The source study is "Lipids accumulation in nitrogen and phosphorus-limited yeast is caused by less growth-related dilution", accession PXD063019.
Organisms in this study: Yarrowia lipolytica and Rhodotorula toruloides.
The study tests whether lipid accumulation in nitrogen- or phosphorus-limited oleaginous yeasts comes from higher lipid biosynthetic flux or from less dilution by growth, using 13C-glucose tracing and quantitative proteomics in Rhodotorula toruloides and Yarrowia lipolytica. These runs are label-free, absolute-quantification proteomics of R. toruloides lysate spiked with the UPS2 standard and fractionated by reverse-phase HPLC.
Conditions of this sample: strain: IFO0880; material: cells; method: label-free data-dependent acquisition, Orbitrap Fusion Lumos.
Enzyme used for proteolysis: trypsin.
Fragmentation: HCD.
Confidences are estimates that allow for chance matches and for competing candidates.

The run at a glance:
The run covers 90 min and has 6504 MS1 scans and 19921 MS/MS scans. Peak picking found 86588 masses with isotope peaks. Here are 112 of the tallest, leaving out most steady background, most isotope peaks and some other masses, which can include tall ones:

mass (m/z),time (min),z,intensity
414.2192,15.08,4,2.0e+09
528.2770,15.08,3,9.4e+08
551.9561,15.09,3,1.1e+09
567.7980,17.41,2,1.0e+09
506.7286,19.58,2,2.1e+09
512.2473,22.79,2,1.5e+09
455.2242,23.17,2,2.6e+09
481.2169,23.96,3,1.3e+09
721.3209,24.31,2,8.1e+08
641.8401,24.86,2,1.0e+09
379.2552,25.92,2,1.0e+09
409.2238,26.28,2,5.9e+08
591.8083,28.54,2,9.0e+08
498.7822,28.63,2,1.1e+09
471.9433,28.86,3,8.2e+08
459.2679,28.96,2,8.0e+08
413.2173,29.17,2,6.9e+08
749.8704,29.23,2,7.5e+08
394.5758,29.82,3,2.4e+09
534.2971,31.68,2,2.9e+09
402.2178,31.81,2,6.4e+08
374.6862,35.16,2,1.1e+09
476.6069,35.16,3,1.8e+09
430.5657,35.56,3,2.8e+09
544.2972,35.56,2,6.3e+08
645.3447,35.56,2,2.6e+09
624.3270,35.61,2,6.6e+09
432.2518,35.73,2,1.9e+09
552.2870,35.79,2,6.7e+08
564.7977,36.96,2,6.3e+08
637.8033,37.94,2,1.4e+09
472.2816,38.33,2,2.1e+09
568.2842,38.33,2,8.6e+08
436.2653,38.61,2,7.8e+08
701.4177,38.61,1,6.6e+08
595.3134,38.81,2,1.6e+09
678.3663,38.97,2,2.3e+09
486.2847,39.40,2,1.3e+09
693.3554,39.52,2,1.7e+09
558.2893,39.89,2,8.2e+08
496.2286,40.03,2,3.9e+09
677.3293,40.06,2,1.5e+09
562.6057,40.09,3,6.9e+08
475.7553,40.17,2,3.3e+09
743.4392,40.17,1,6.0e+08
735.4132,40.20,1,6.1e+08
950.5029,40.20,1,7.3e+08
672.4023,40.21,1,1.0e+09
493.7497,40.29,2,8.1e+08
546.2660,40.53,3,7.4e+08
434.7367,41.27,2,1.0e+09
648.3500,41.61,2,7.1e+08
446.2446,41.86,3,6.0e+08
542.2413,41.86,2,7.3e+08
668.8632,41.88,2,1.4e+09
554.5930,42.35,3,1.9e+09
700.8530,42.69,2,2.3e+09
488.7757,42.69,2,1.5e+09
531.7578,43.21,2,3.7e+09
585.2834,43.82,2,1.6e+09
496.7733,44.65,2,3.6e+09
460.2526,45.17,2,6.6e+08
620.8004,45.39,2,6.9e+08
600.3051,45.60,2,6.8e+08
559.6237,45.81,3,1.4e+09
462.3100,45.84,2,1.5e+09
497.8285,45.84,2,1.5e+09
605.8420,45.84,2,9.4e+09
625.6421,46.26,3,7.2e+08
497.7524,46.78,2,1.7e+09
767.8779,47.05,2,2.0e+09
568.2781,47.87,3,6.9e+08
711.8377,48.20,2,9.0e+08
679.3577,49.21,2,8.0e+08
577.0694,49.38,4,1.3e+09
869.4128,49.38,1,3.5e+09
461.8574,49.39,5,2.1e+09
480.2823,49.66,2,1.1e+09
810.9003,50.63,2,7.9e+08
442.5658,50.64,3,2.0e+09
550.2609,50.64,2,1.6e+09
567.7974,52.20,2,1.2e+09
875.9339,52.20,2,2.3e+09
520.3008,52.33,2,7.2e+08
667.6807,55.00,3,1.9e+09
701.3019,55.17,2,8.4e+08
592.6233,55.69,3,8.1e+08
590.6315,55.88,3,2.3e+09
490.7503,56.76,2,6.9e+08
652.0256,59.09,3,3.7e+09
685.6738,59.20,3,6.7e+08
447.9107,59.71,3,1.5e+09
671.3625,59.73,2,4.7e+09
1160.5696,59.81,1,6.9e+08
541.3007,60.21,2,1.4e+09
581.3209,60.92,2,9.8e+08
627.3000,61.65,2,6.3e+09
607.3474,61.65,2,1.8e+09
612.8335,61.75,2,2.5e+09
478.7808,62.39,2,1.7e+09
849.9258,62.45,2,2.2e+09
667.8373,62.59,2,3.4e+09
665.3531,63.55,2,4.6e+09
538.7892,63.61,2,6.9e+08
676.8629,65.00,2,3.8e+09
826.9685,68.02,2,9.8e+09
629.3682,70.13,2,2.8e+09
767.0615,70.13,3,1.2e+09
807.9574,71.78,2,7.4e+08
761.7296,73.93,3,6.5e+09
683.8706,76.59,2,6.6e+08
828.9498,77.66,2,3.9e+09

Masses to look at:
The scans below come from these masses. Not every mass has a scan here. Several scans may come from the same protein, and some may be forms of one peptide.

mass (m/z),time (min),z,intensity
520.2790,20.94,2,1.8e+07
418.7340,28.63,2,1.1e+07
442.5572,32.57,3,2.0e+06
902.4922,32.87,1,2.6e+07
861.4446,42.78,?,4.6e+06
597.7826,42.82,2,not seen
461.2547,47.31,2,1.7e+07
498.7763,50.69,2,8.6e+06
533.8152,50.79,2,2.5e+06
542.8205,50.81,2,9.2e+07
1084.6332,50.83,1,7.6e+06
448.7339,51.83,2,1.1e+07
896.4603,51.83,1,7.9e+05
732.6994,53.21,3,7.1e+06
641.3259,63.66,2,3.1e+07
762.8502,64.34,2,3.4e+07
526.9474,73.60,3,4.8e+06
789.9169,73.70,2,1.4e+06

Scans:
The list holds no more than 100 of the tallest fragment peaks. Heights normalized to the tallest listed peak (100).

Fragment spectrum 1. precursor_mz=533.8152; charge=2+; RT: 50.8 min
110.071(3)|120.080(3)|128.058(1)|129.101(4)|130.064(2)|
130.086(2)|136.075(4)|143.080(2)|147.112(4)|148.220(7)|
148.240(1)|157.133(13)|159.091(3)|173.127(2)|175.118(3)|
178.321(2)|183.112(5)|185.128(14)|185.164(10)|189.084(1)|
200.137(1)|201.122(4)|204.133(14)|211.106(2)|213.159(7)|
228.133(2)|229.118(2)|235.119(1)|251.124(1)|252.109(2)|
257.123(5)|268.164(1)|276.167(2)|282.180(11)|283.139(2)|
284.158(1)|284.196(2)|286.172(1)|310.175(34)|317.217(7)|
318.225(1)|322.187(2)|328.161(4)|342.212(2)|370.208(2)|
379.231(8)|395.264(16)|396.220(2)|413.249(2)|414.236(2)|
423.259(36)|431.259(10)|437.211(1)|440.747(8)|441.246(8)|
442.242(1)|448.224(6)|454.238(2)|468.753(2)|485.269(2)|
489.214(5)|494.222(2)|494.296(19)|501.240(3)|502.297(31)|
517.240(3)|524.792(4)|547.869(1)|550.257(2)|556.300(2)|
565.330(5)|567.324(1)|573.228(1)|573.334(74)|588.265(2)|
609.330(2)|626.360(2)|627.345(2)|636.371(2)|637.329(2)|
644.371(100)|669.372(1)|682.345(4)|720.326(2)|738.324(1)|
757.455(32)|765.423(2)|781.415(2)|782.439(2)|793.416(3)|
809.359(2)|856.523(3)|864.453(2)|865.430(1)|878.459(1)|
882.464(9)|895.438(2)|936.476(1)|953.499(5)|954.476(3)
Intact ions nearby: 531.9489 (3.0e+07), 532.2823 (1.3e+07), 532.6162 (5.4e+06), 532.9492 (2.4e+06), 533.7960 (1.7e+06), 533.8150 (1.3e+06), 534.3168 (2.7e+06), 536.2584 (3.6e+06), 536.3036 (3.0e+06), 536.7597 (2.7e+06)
Putative peptide: [-18.0106]-EVVLAAANIGK
P(correct): 0.75
Assigned peaks: {"y(1)+": 147.112, "y(2)+": 204.133, "y(3)+": 317.217, "y(4)+": 431.259, "y(5)+": 502.297, "y(6)+": 573.334, "y(7)+": 644.371, "y(8)+": 757.455, "y(8)++": 379.231, "y(9)+": 856.523, "b(2)+": 211.106, "b(3)+": 310.175, "b(4)+": 423.259, "b(5)+": 494.296, "b(6)+": 565.330, "b(7)+": 636.371, "y(1)-H2O+": 129.101, "y(1)-NH3+": 130.086, "y(4)-H2O+": 413.249, "y(4)-NH3+": 414.236, "y(5)-NH3+": 485.269, "y(7)-NH3+": 627.345, "a(2)+": 183.112, "a(3)+": 282.180, "a(4)+": 395.264, "int AA": 143.080, "int LA-CO": 157.133, "int LA": 185.128, "int VL-CO": 185.164, "int NI-CO": 200.137, "int VL": 213.159, "int NI": 228.133, "int AAN": 257.123, "int VLA": 284.196, "int AAAN": 328.161, "int AANI": 370.208}

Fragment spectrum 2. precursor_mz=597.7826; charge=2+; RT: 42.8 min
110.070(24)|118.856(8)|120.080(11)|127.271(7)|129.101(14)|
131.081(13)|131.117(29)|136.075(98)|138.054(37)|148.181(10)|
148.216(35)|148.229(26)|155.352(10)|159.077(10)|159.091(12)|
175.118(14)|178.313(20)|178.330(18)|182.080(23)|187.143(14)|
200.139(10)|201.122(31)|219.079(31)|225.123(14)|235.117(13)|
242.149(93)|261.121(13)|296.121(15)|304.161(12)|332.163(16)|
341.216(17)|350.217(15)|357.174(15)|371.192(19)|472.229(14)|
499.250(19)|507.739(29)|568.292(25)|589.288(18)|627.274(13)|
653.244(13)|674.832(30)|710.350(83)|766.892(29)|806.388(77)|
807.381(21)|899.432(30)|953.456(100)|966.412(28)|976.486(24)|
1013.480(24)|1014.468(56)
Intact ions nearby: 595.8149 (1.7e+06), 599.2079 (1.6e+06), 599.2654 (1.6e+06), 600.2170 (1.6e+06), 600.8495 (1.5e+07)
Putative peptide: AM[+15.9949]LVHPYANY
P(correct): 0.98
Assigned peaks: {"y(1)+": 182.080, "y(2)+": 296.121, "y(5)+": 627.274, "y(8)+": 976.486, "b(2)+": 219.079, "b(3)+": 332.163, "b(5)+": 568.292, "b(8)+": 899.432, "b(9)+": 1013.480, "int LVH": 350.217, "immonium H": 110.070, "immonium Y": 136.075}

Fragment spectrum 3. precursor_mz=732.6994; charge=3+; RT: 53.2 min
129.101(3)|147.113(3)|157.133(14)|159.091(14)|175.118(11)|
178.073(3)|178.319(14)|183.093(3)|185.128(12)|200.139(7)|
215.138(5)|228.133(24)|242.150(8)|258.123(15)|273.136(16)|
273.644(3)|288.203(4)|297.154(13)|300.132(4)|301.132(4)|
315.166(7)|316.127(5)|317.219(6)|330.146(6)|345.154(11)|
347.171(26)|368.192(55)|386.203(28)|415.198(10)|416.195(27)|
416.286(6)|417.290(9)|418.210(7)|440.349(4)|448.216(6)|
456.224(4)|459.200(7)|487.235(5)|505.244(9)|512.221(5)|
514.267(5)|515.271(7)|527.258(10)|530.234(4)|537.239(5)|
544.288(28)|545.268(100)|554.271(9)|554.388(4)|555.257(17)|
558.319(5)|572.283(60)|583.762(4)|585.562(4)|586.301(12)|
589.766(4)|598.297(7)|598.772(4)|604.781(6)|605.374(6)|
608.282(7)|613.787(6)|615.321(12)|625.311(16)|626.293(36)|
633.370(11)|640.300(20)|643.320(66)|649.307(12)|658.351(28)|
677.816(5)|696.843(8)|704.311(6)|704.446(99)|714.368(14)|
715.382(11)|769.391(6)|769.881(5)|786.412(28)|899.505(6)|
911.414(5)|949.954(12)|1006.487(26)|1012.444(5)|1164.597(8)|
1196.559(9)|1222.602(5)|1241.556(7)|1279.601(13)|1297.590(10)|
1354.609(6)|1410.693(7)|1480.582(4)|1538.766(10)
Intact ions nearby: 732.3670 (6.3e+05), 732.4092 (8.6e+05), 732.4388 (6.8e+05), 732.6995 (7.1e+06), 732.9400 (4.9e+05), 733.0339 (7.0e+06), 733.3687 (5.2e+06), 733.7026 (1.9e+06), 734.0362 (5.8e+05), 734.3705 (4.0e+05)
Putative peptide: ALLSNEGHASSETLQIPSADR
P(correct): 0.90
Assigned peaks: {"y(1)+": 175.118, "y(4)+": 448.216, "y(5)+": 545.268, "y(5)++": 273.136, "y(6)+": 658.351, "y(7)+": 786.412, "y(8)+": 899.505, "y(18)++": 949.954, "y(19)++": 1006.487, "b(2)+": 185.128, "b(12)+": 1196.559, "b(12)++": 598.772, "b(13)+": 1297.590, "b(13)++": 649.307, "b(14)+": 1410.693, "b(15)+": 1538.766, "b(15)++": 769.881, "y(5)-H2O+": 527.258, "y(7)-NH3+": 769.391, "y(12)-H2O++": 643.320, "b(12)-H2O++": 589.766, "b(13)-H2O+": 1279.601, "b(13)-H2O++": 640.300, "b(14)-H2O++": 696.843, "a(2)+": 157.133, "int LSN-H2O": 297.154, "int LSN": 315.166}

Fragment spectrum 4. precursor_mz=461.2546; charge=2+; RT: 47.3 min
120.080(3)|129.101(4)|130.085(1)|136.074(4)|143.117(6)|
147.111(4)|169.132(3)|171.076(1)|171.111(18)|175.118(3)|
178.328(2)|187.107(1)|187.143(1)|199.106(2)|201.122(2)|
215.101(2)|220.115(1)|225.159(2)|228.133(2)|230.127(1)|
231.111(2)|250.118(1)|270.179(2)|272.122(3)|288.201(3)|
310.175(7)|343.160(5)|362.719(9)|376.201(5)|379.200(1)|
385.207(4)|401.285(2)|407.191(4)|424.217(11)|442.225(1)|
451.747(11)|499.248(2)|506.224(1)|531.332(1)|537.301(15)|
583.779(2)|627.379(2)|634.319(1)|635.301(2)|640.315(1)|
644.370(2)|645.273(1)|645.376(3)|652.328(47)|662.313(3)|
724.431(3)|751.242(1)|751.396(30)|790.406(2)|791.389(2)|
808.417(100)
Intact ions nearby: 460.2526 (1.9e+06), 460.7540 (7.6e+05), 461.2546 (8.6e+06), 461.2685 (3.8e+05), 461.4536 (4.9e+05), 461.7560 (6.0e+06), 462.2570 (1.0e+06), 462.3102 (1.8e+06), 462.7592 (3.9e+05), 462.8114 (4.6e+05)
Putative peptide: LGVDINYK
P(correct): 0.99
Assigned peaks: {"y(1)+": 147.111, "y(2)+": 310.175, "y(3)+": 424.217, "y(4)+": 537.301, "y(5)+": 652.328, "y(6)+": 751.396, "y(6)++": 376.201, "y(7)+": 808.417, "b(2)+": 171.111, "b(3)+": 270.179, "b(4)+": 385.207, "y(1)-H2O+": 129.101, "y(1)-NH3+": 130.085, "y(3)-NH3+": 407.191, "y(5)-H2O+": 634.319, "y(5)-NH3+": 635.301, "y(7)-H2O+": 790.406, "y(7)-NH3+": 791.389, "a(2)+": 143.117, "int VD-CO": 187.107, "int VD": 215.101, "int IN": 228.133, "int GVD": 272.122, "int DIN": 343.160, "int VDIN": 442.225, "int DINY": 506.224, "immonium Y": 136.074}

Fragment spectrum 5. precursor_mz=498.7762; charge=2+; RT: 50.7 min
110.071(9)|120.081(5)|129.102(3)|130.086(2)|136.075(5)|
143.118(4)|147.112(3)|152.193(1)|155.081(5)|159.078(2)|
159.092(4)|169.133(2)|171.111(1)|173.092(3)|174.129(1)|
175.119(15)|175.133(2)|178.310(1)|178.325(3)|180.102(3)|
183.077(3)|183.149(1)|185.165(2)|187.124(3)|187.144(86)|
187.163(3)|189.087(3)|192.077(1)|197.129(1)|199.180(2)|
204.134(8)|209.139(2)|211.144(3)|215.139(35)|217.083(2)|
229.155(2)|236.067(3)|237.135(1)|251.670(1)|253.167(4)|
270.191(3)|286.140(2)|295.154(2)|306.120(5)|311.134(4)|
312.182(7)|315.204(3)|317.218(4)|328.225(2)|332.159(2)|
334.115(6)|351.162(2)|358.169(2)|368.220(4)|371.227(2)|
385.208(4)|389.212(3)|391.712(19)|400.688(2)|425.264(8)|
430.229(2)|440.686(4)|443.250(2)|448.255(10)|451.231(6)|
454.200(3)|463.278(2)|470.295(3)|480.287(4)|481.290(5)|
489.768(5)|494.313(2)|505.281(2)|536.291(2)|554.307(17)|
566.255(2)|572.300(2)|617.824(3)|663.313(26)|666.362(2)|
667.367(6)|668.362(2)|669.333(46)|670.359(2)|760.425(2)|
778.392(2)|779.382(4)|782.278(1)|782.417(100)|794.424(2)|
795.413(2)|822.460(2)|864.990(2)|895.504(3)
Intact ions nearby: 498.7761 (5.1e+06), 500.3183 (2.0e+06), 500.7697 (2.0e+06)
Putative peptide: TLLDELHR
P(correct): 0.99
Assigned peaks: {"y(1)+": 175.119, "y(2)+": 312.182, "y(3)+": 425.264, "y(4)+": 554.307, "y(5)+": 669.333, "y(6)+": 782.417, "y(6)++": 391.712, "y(7)+": 895.504, "y(7)++": 448.255, "b(2)+": 215.139, "b(3)+": 328.225, "b(4)+": 443.250, "b(5)+": 572.300, "y(2)-NH3+": 295.154, "y(4)-H2O+": 536.291, "b(2)-H2O+": 197.129, "b(6)-H2O+": 667.367, "a(2)+": 187.144, "prec-H2O++": 489.768, "immonium H": 110.071}

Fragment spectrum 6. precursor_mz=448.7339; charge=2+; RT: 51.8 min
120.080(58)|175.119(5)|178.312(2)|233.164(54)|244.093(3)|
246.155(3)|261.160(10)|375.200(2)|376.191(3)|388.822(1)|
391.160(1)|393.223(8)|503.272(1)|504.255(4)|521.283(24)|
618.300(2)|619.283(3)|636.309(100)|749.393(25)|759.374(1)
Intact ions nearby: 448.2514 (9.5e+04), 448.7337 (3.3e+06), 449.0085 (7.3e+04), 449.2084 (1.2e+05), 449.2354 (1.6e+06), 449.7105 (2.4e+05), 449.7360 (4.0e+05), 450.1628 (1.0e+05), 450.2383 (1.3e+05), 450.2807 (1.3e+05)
Putative peptide: FLDQFAR
P(correct): 0.99
Assigned peaks: {"y(1)+": 175.119, "y(2)+": 246.155, "y(3)+": 393.223, "y(4)+": 521.283, "y(5)+": 636.309, "y(6)+": 749.393, "y(6)++": 375.200, "b(2)+": 261.160, "y(4)-H2O+": 503.272, "y(5)-H2O+": 618.300, "y(5)-NH3+": 619.283, "a(2)+": 233.164, "int DQ": 244.093, "int DQF": 391.160, "immonium F": 120.080}

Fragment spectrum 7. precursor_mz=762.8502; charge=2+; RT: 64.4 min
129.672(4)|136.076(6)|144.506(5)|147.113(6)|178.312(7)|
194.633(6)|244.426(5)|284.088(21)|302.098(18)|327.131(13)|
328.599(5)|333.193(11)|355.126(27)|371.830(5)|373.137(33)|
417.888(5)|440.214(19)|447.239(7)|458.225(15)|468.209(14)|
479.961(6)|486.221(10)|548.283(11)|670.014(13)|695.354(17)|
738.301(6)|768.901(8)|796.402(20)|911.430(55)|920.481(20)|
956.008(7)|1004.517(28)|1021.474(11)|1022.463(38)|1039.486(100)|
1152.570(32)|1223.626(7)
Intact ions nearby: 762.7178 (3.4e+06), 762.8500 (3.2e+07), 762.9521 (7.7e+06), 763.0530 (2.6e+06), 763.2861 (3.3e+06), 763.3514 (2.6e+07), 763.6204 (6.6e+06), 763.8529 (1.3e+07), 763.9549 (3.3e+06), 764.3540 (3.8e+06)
Putative peptide: EGDAIQDTFTNWK
P(correct): 0.99
Assigned peaks: {"y(1)+": 147.113, "y(2)+": 333.193, "y(3)+": 447.239, "y(4)+": 548.283, "y(5)+": 695.354, "y(6)+": 796.402, "y(7)+": 911.430, "y(8)+": 1039.486, "y(9)+": 1152.570, "b(3)+": 302.098, "b(4)+": 373.137, "b(5)+": 486.221, "y(8)-H2O+": 1021.474, "y(8)-NH3+": 1022.463, "b(3)-H2O+": 284.088, "b(4)-H2O+": 355.126, "b(5)-H2O+": 468.209, "a(5)+": 458.225}

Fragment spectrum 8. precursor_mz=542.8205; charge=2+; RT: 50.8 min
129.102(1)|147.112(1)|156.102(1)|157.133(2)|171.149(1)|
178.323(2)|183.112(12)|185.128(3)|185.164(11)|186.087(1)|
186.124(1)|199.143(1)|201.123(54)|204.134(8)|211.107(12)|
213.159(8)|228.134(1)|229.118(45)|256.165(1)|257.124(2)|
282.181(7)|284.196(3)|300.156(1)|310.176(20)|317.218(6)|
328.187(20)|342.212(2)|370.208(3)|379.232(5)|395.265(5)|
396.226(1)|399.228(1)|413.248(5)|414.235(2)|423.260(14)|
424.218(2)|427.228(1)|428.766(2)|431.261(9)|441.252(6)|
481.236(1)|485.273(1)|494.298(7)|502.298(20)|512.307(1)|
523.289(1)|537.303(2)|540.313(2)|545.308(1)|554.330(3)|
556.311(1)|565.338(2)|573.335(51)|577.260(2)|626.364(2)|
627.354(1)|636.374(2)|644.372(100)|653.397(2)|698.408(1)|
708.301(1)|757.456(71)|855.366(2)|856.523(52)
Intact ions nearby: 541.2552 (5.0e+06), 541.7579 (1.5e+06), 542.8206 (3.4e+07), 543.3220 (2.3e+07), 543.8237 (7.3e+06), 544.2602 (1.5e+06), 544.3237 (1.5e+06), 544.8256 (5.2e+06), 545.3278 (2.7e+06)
Putative peptide: EVVLAAANIGK
P(correct): 0.99
Assigned peaks: {"y(1)+": 147.112, "y(2)+": 204.134, "y(3)+": 317.218, "y(4)+": 431.261, "y(5)+": 502.298, "y(6)+": 573.335, "y(7)+": 644.372, "y(8)+": 757.456, "y(8)++": 379.232, "y(9)+": 856.523, "y(9)++": 428.766, "b(2)+": 229.118, "b(3)+": 328.187, "b(5)+": 512.307, "y(1)-H2O+": 129.102, "y(2)-H2O+": 186.124, "y(4)-H2O+": 413.248, "y(4)-NH3+": 414.235, "y(5)-NH3+": 485.273, "y(6)-NH3+": 556.311, "b(2)-H2O+": 211.107, "b(3)-H2O+": 310.176, "b(4)-H2O+": 423.260, "b(5)-H2O+": 494.298, "b(6)-H2O+": 565.338, "b(7)-H2O+": 636.374, "a(2)+": 201.123, "int LA-CO": 157.133, "int VV-CO": 171.149, "int LA": 185.128, "int VL-CO": 185.164, "int AN": 186.087, "int VV": 199.143, "int VL": 213.159, "int NI": 228.134, "int LAA": 256.165, "int AAN": 257.124, "int VLA": 284.196, "int AANI": 370.208}

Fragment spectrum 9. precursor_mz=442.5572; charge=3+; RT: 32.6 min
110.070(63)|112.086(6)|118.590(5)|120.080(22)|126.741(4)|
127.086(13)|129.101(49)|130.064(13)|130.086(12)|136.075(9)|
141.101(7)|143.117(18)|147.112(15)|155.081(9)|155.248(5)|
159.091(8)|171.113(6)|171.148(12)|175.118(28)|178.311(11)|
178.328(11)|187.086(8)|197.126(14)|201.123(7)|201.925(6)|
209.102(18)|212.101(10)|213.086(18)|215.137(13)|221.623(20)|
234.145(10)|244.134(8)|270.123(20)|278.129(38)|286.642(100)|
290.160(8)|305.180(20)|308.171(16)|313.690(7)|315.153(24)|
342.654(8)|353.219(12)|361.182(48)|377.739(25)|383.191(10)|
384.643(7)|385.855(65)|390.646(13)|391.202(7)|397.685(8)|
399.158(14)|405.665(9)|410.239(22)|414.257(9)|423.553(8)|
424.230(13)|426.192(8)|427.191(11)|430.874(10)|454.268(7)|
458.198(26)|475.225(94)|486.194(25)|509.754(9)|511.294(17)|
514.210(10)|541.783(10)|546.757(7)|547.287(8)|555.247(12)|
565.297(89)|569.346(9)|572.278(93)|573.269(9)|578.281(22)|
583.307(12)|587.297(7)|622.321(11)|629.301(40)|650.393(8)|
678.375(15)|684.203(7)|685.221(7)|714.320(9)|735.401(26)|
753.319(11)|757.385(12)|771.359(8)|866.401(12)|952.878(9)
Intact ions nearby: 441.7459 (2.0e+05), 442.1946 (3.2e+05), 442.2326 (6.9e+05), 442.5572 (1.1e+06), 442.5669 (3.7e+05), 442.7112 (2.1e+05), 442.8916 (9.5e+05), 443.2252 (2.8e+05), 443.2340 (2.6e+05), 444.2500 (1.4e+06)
Putative peptide: GLHFNDSLHASK
P(correct): 0.98
Assigned peaks: {"y(1)+": 147.112, "y(2)+": 234.145, "y(3)+": 305.180, "y(4)++": 221.623, "y(7)+": 757.385, "y(9)++": 509.754, "y(10)++": 578.281, "y(10)+++": 385.855, "y(11)+++": 423.553, "b(2)+": 171.113, "b(3)+": 308.171, "b(6)++": 342.654, "b(10)++": 546.757, "y(1)-H2O+": 129.101, "y(1)-NH3+": 130.086, "y(4)-H2O+": 424.230, "b(3)-H2O+": 290.160, "b(7)-H2O+": 753.319, "b(8)-H2O+": 866.401, "a(2)+": 143.117, "immonium H": 110.070, "immonium F": 120.080}

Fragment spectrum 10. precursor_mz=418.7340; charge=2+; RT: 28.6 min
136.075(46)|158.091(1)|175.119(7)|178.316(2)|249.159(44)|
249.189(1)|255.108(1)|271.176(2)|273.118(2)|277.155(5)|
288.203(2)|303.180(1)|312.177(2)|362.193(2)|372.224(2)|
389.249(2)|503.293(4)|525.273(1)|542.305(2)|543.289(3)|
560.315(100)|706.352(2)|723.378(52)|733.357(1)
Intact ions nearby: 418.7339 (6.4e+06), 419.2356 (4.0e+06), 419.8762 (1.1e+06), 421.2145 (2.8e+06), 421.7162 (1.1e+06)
Putative peptide: LYGNTLR
P(correct): 0.99
Assigned peaks: {"y(1)+": 175.119, "y(2)+": 288.203, "y(3)+": 389.249, "y(4)+": 503.293, "y(5)+": 560.315, "y(6)+": 723.378, "y(6)++": 362.193, "b(2)+": 277.155, "y(1)-NH3+": 158.091, "y(2)-NH3+": 271.176, "y(3)-NH3+": 372.224, "y(5)-H2O+": 542.305, "y(5)-NH3+": 543.289, "y(6)-NH3+": 706.352, "a(2)+": 249.159, "int GNT-H2O": 255.108, "int GNT": 273.118, "immonium Y": 136.075}

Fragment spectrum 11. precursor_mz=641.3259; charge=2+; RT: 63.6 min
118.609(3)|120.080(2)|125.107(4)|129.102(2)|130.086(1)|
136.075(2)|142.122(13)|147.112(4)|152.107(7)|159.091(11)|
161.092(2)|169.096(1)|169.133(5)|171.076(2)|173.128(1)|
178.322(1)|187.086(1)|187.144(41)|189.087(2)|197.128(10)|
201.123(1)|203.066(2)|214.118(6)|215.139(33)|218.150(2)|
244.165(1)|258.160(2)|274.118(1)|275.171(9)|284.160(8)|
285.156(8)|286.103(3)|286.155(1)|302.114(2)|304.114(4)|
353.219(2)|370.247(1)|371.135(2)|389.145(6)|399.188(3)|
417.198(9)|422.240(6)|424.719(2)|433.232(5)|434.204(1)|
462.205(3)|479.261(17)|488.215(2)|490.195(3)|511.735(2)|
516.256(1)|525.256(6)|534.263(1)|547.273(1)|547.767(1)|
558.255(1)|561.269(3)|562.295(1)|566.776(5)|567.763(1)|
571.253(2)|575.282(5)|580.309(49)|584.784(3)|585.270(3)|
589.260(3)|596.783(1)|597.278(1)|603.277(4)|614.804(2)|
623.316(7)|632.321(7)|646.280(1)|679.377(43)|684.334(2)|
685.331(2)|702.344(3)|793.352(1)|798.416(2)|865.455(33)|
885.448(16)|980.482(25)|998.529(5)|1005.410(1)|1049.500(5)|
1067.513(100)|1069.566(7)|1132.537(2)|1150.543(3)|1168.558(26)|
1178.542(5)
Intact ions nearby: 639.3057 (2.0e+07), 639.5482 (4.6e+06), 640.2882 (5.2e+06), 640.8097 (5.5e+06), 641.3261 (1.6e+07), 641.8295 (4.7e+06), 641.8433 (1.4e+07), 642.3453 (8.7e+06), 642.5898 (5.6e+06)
Putative peptide: LTSDWVTGFGAK
P(correct): 0.99
Assigned peaks: {"y(1)+": 147.112, "y(2)+": 218.150, "y(3)+": 275.171, "y(4)+": 422.240, "y(5)+": 479.261, "y(6)+": 580.309, "y(7)+": 679.377, "y(8)+": 865.455, "y(8)++": 433.232, "y(9)+": 980.482, "y(10)+": 1067.513, "y(10)++": 534.263, "y(11)+": 1168.558, "y(11)++": 584.784, "b(2)+": 215.139, "b(4)+": 417.198, "b(5)+": 603.277, "b(6)+": 702.344, "y(1)-H2O+": 129.102, "y(1)-NH3+": 130.086, "y(2)-NH3+": 201.123, "y(6)-H2O+": 562.295, "y(8)-NH3++": 424.719, "y(10)-H2O+": 1049.500, "y(10)-H2O++": 525.256, "y(11)-H2O+": 1150.543, "b(2)-H2O+": 197.128, "b(3)-H2O+": 284.160, "b(4)-H2O+": 399.188, "b(5)-H2O+": 585.270, "b(6)-H2O+": 684.334, "a(2)+": 187.144, "a(5)+": 575.282, "prec-H2O++": 632.321, "int TS-CO": 161.092, "int TS-H2O": 171.076, "int TS": 189.087, "int SD": 203.066, "int WV-CO": 258.160, "int DW-CO": 274.118, "int TSD-H2O": 286.103, "int WV": 286.155, "int DW": 302.114, "int TSD": 304.114, "int SDW-H2O": 371.135, "int SDW": 389.145, "int SDWV": 488.215, "int TSDW": 490.195, "immonium F": 120.080, "immonium W": 159.091}

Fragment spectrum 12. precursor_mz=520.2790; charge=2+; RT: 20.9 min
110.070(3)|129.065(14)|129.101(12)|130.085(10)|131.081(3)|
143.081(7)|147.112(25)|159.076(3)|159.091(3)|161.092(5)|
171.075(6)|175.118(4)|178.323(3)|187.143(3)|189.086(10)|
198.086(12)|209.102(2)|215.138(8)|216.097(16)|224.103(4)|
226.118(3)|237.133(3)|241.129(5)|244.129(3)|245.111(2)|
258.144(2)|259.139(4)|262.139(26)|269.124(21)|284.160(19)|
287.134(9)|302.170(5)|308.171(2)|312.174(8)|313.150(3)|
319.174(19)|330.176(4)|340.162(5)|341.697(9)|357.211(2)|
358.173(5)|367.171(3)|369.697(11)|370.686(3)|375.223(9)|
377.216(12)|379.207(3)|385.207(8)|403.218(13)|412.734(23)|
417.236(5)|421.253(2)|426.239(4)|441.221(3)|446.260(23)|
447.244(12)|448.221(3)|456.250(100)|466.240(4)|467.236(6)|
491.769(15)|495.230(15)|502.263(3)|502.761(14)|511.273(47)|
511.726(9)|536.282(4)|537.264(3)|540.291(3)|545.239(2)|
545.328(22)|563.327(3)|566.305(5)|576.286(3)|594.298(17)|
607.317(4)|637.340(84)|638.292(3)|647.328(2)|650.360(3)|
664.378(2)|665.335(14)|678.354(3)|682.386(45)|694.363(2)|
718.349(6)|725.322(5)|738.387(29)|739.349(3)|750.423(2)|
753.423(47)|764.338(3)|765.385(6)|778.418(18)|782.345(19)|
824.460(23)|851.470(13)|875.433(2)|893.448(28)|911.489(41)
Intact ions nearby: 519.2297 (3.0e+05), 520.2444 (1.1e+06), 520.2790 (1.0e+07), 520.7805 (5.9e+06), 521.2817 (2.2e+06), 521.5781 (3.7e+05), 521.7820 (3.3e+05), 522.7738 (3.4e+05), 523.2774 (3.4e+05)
Putative peptide: GASAAHVALDK
P(correct): 0.99
Assigned peaks: {"y(1)+": 147.112, "y(2)+": 262.139, "y(3)+": 375.223, "y(4)+": 446.260, "y(5)+": 545.328, "y(6)+": 682.386, "y(6)++": 341.697, "y(7)+": 753.423, "y(7)++": 377.216, "y(8)+": 824.460, "y(8)++": 412.734, "y(9)+": 911.489, "y(9)++": 456.250, "y(10)++": 491.769, "b(2)+": 129.065, "b(3)+": 216.097, "b(4)+": 287.134, "b(5)+": 358.173, "b(6)+": 495.230, "b(7)+": 594.298, "b(8)+": 665.335, "b(9)+": 778.418, "b(10)+": 893.448, "y(1)-H2O+": 129.101, "y(1)-NH3+": 130.085, "y(2)-H2O+": 244.129, "y(2)-NH3+": 245.111, "y(3)-H2O+": 357.211, "y(6)-H2O+": 664.378, "y(9)-H2O++": 447.244, "b(3)-H2O+": 198.086, "b(4)-H2O+": 269.124, "b(5)-H2O+": 340.162, "b(7)-H2O+": 576.286, "b(8)-H2O+": 647.328, "b(10)-H2O+": 875.433, "a(4)+": 259.139, "a(5)+": 330.176, "a(6)+": 467.236, "a(7)+": 566.305, "a(8)+": 637.340, "a(9)+": 750.423, "prec-H2O++": 511.273, "int AS-CO": 131.081, "int AA": 143.081, "int AS": 159.076, "int AH": 209.102, "int HV": 237.133, "int AHV": 308.171, "int SAAH": 367.171, "int AAHV": 379.207, "int HVAL": 421.253, "immonium H": 110.070}
Probably co-isolated: SGLGSTNTM[+15.9949]R (2+), giving y(1)+ 175.118, b(3)+ 258.144, y(5)+ 638.292, y(6)+ 725.322, y(7)+ 782.345

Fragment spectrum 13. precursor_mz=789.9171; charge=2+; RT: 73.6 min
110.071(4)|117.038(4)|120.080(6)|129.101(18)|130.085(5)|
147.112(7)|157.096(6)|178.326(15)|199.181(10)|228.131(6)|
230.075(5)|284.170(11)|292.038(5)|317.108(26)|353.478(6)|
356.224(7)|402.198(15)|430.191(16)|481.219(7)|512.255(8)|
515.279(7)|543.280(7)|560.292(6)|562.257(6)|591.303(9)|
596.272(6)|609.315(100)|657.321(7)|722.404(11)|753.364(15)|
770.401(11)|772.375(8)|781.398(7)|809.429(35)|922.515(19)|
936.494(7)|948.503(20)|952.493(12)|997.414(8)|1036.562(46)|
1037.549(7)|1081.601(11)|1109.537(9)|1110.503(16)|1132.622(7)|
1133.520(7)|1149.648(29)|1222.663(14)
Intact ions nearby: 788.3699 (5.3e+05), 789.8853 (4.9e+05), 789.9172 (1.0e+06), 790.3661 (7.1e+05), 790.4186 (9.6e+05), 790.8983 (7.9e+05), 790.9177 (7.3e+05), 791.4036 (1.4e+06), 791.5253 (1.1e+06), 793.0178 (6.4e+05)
Putative peptide: SDNLLNLSLPPMHK
P(correct): 0.99
Assigned peaks: {"y(1)+": 147.112, "y(2)+": 284.170, "y(4)+": 512.255, "y(5)+": 609.315, "y(6)+": 722.404, "y(7)+": 809.429, "y(8)+": 922.515, "y(9)+": 1036.562, "y(10)+": 1149.648, "b(3)+": 317.108, "b(4)+": 430.191, "b(5)+": 543.280, "b(6)+": 657.321, "b(7)+": 770.401, "y(1)-H2O+": 129.101, "y(1)-NH3+": 130.085, "y(10)-NH3+": 1132.622, "b(7)-NH3+": 753.364, "b(9)-H2O+": 952.493, "a(4)+": 402.198, "a(5)+": 515.279, "prec-NH3++": 781.398, "int NL": 228.131, "int DN": 230.075, "immonium H": 110.071}

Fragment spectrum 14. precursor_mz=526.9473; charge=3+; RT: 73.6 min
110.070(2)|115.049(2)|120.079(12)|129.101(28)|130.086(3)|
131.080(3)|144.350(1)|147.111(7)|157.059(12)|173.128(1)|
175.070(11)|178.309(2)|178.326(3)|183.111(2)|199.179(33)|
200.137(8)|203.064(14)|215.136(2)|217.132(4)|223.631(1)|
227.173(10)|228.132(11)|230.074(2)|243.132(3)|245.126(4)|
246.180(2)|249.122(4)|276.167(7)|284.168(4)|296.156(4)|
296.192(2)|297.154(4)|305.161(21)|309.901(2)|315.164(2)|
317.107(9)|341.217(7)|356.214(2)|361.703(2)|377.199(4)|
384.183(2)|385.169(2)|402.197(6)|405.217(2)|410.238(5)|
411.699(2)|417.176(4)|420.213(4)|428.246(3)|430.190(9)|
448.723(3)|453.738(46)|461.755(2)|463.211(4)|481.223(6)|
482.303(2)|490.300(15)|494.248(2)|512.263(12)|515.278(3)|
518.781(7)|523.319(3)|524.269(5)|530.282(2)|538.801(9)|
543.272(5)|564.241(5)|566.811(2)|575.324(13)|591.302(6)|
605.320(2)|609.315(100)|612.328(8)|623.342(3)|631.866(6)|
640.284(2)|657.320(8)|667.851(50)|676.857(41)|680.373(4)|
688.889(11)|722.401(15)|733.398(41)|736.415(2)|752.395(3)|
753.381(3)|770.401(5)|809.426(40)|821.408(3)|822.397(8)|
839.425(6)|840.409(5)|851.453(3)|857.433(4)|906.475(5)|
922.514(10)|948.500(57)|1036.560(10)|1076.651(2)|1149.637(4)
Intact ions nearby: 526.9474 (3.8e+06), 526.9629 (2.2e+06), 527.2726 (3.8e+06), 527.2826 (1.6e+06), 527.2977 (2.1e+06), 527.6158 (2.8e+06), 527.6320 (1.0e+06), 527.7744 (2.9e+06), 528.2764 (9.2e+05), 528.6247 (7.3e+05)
Same neutral mass as scan 13, at another charge and at about the same time. Recurring here: that scan's y(2)+, y(4)+, y(5)+, y(6)+, y(7)+, y(8)+, y(9)+ and y(10)+.
Putative peptide: SDNLLNLSLPPMHK
P(correct): 0.99
Assigned peaks: {"y(1)+": 147.111, "y(2)+": 284.168, "y(4)+": 512.263, "y(5)+": 609.315, "y(5)++": 305.161, "y(6)+": 722.401, "y(6)++": 361.703, "y(7)+": 809.426, "y(7)++": 405.217, "y(8)+": 922.514, "y(8)++": 461.755, "y(9)+": 1036.560, "y(9)++": 518.781, "y(10)+": 1149.637, "y(10)++": 575.324, "y(11)++": 631.866, "y(12)++": 688.889, "b(2)+": 203.064, "b(3)+": 317.107, "b(4)+": 430.190, "b(5)+": 543.272, "b(6)+": 657.320, "b(7)+": 770.401, "b(8)+": 857.433, "y(1)-H2O+": 129.101, "y(1)-NH3+": 130.086, "y(4)-H2O+": 494.248, "y(10)-NH3++": 566.811, "y(11)-NH3++": 623.342, "y(12)-NH3++": 680.373, "b(6)-NH3+": 640.284, "b(7)-H2O+": 752.395, "b(7)-NH3+": 753.381, "b(8)-H2O+": 839.425, "b(8)-NH3+": 840.409, "a(2)+": 175.070, "a(4)+": 402.197, "a(5)+": 515.278, "int NLS-H2O": 297.154, "int NLS": 315.164, "int NLL": 341.217, "int LNLS": 428.246, "int PPMH": 463.211, "immonium H": 110.070}

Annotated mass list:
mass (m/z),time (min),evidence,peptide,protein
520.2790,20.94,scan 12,GASAAHVALDK,Helicase C-terminal domain-containing protein (A0A2S9ZWD9)
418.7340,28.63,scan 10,LYGNTLR,Phosphatidylethanolamine N-methyltransferase (A0A0K3CLF7)
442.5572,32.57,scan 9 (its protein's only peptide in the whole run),GLHFNDSLHASK,HCNGP-like protein-domain containing protein (A0A2S9ZVN6) (rests on one peptide)
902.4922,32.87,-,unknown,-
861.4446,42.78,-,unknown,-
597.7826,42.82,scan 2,AM[+15.9949]LVHPYANY,Pumilio homology domain family member 3 (A0A061AXU9)
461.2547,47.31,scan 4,LGVDINYK,Helicase C-terminal domain-containing protein (A0A2S9ZWD9)
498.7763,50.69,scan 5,TLLDELHR,Pumilio homology domain family member 3 (A0A061AXU9)
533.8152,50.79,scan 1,[-18.0106]-EVVLAAANIGK (uncertain),"Phosphatidylethanolamine N-methyltransferase (A0A0K3CLF7), if the peptide is right"
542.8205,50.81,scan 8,EVVLAAANIGK,Phosphatidylethanolamine N-methyltransferase (A0A0K3CLF7)
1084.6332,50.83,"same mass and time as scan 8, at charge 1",EVVLAAANIGK,Phosphatidylethanolamine N-methyltransferase (A0A0K3CLF7)
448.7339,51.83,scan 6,FLDQFAR,Helicase C-terminal domain-containing protein (A0A2S9ZWD9)
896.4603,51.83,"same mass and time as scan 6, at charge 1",FLDQFAR,Helicase C-terminal domain-containing protein (A0A2S9ZWD9)
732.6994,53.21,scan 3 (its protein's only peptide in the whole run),ALLSNEGHASSETLQIPSADR,SWI5-dependent HO expression protein 3 (A0A2T0A3B5) (rests on one peptide)
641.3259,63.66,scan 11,LTSDWVTGFGAK,Pumilio homology domain family member 3 (A0A061AXU9)
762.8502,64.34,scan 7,EGDAIQDTFTNWK,Phosphatidylethanolamine N-methyltransferase (A0A0K3CLF7)
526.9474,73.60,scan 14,SDNLLNLSLPPMHK,Helicase C-terminal domain-containing protein (A0A2S9ZWD9)
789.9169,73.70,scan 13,SDNLLNLSLPPMHK,Helicase C-terminal domain-containing protein (A0A2S9ZWD9)

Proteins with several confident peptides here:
- Scans 2, 5 and 11: 3 peptides of Pumilio homology domain family member 3 (RHTO0S_06e08790g, A0A061AXU9). These scans cover residues 129-140, 765-772 and 855-864 of its 949 residues.
- Scans 4, 6, 12, 13 and 14: 4 peptides of Helicase C-terminal domain-containing protein (AAT19DRAFT_11718, A0A2S9ZWD9). These scans cover residues 29-42, 384-391, 1301-1311 and 1486-1492 of its 2424 residues.
- Scans 7, 8 and 10: 3 peptides of Phosphatidylethanolamine N-methyltransferase (FGENESH: predicted gene_13.185, A0A0K3CLF7). These scans cover residues 497-509, 645-651 and 1016-1026 of its 1055 residues. Scan 1 may belong here too.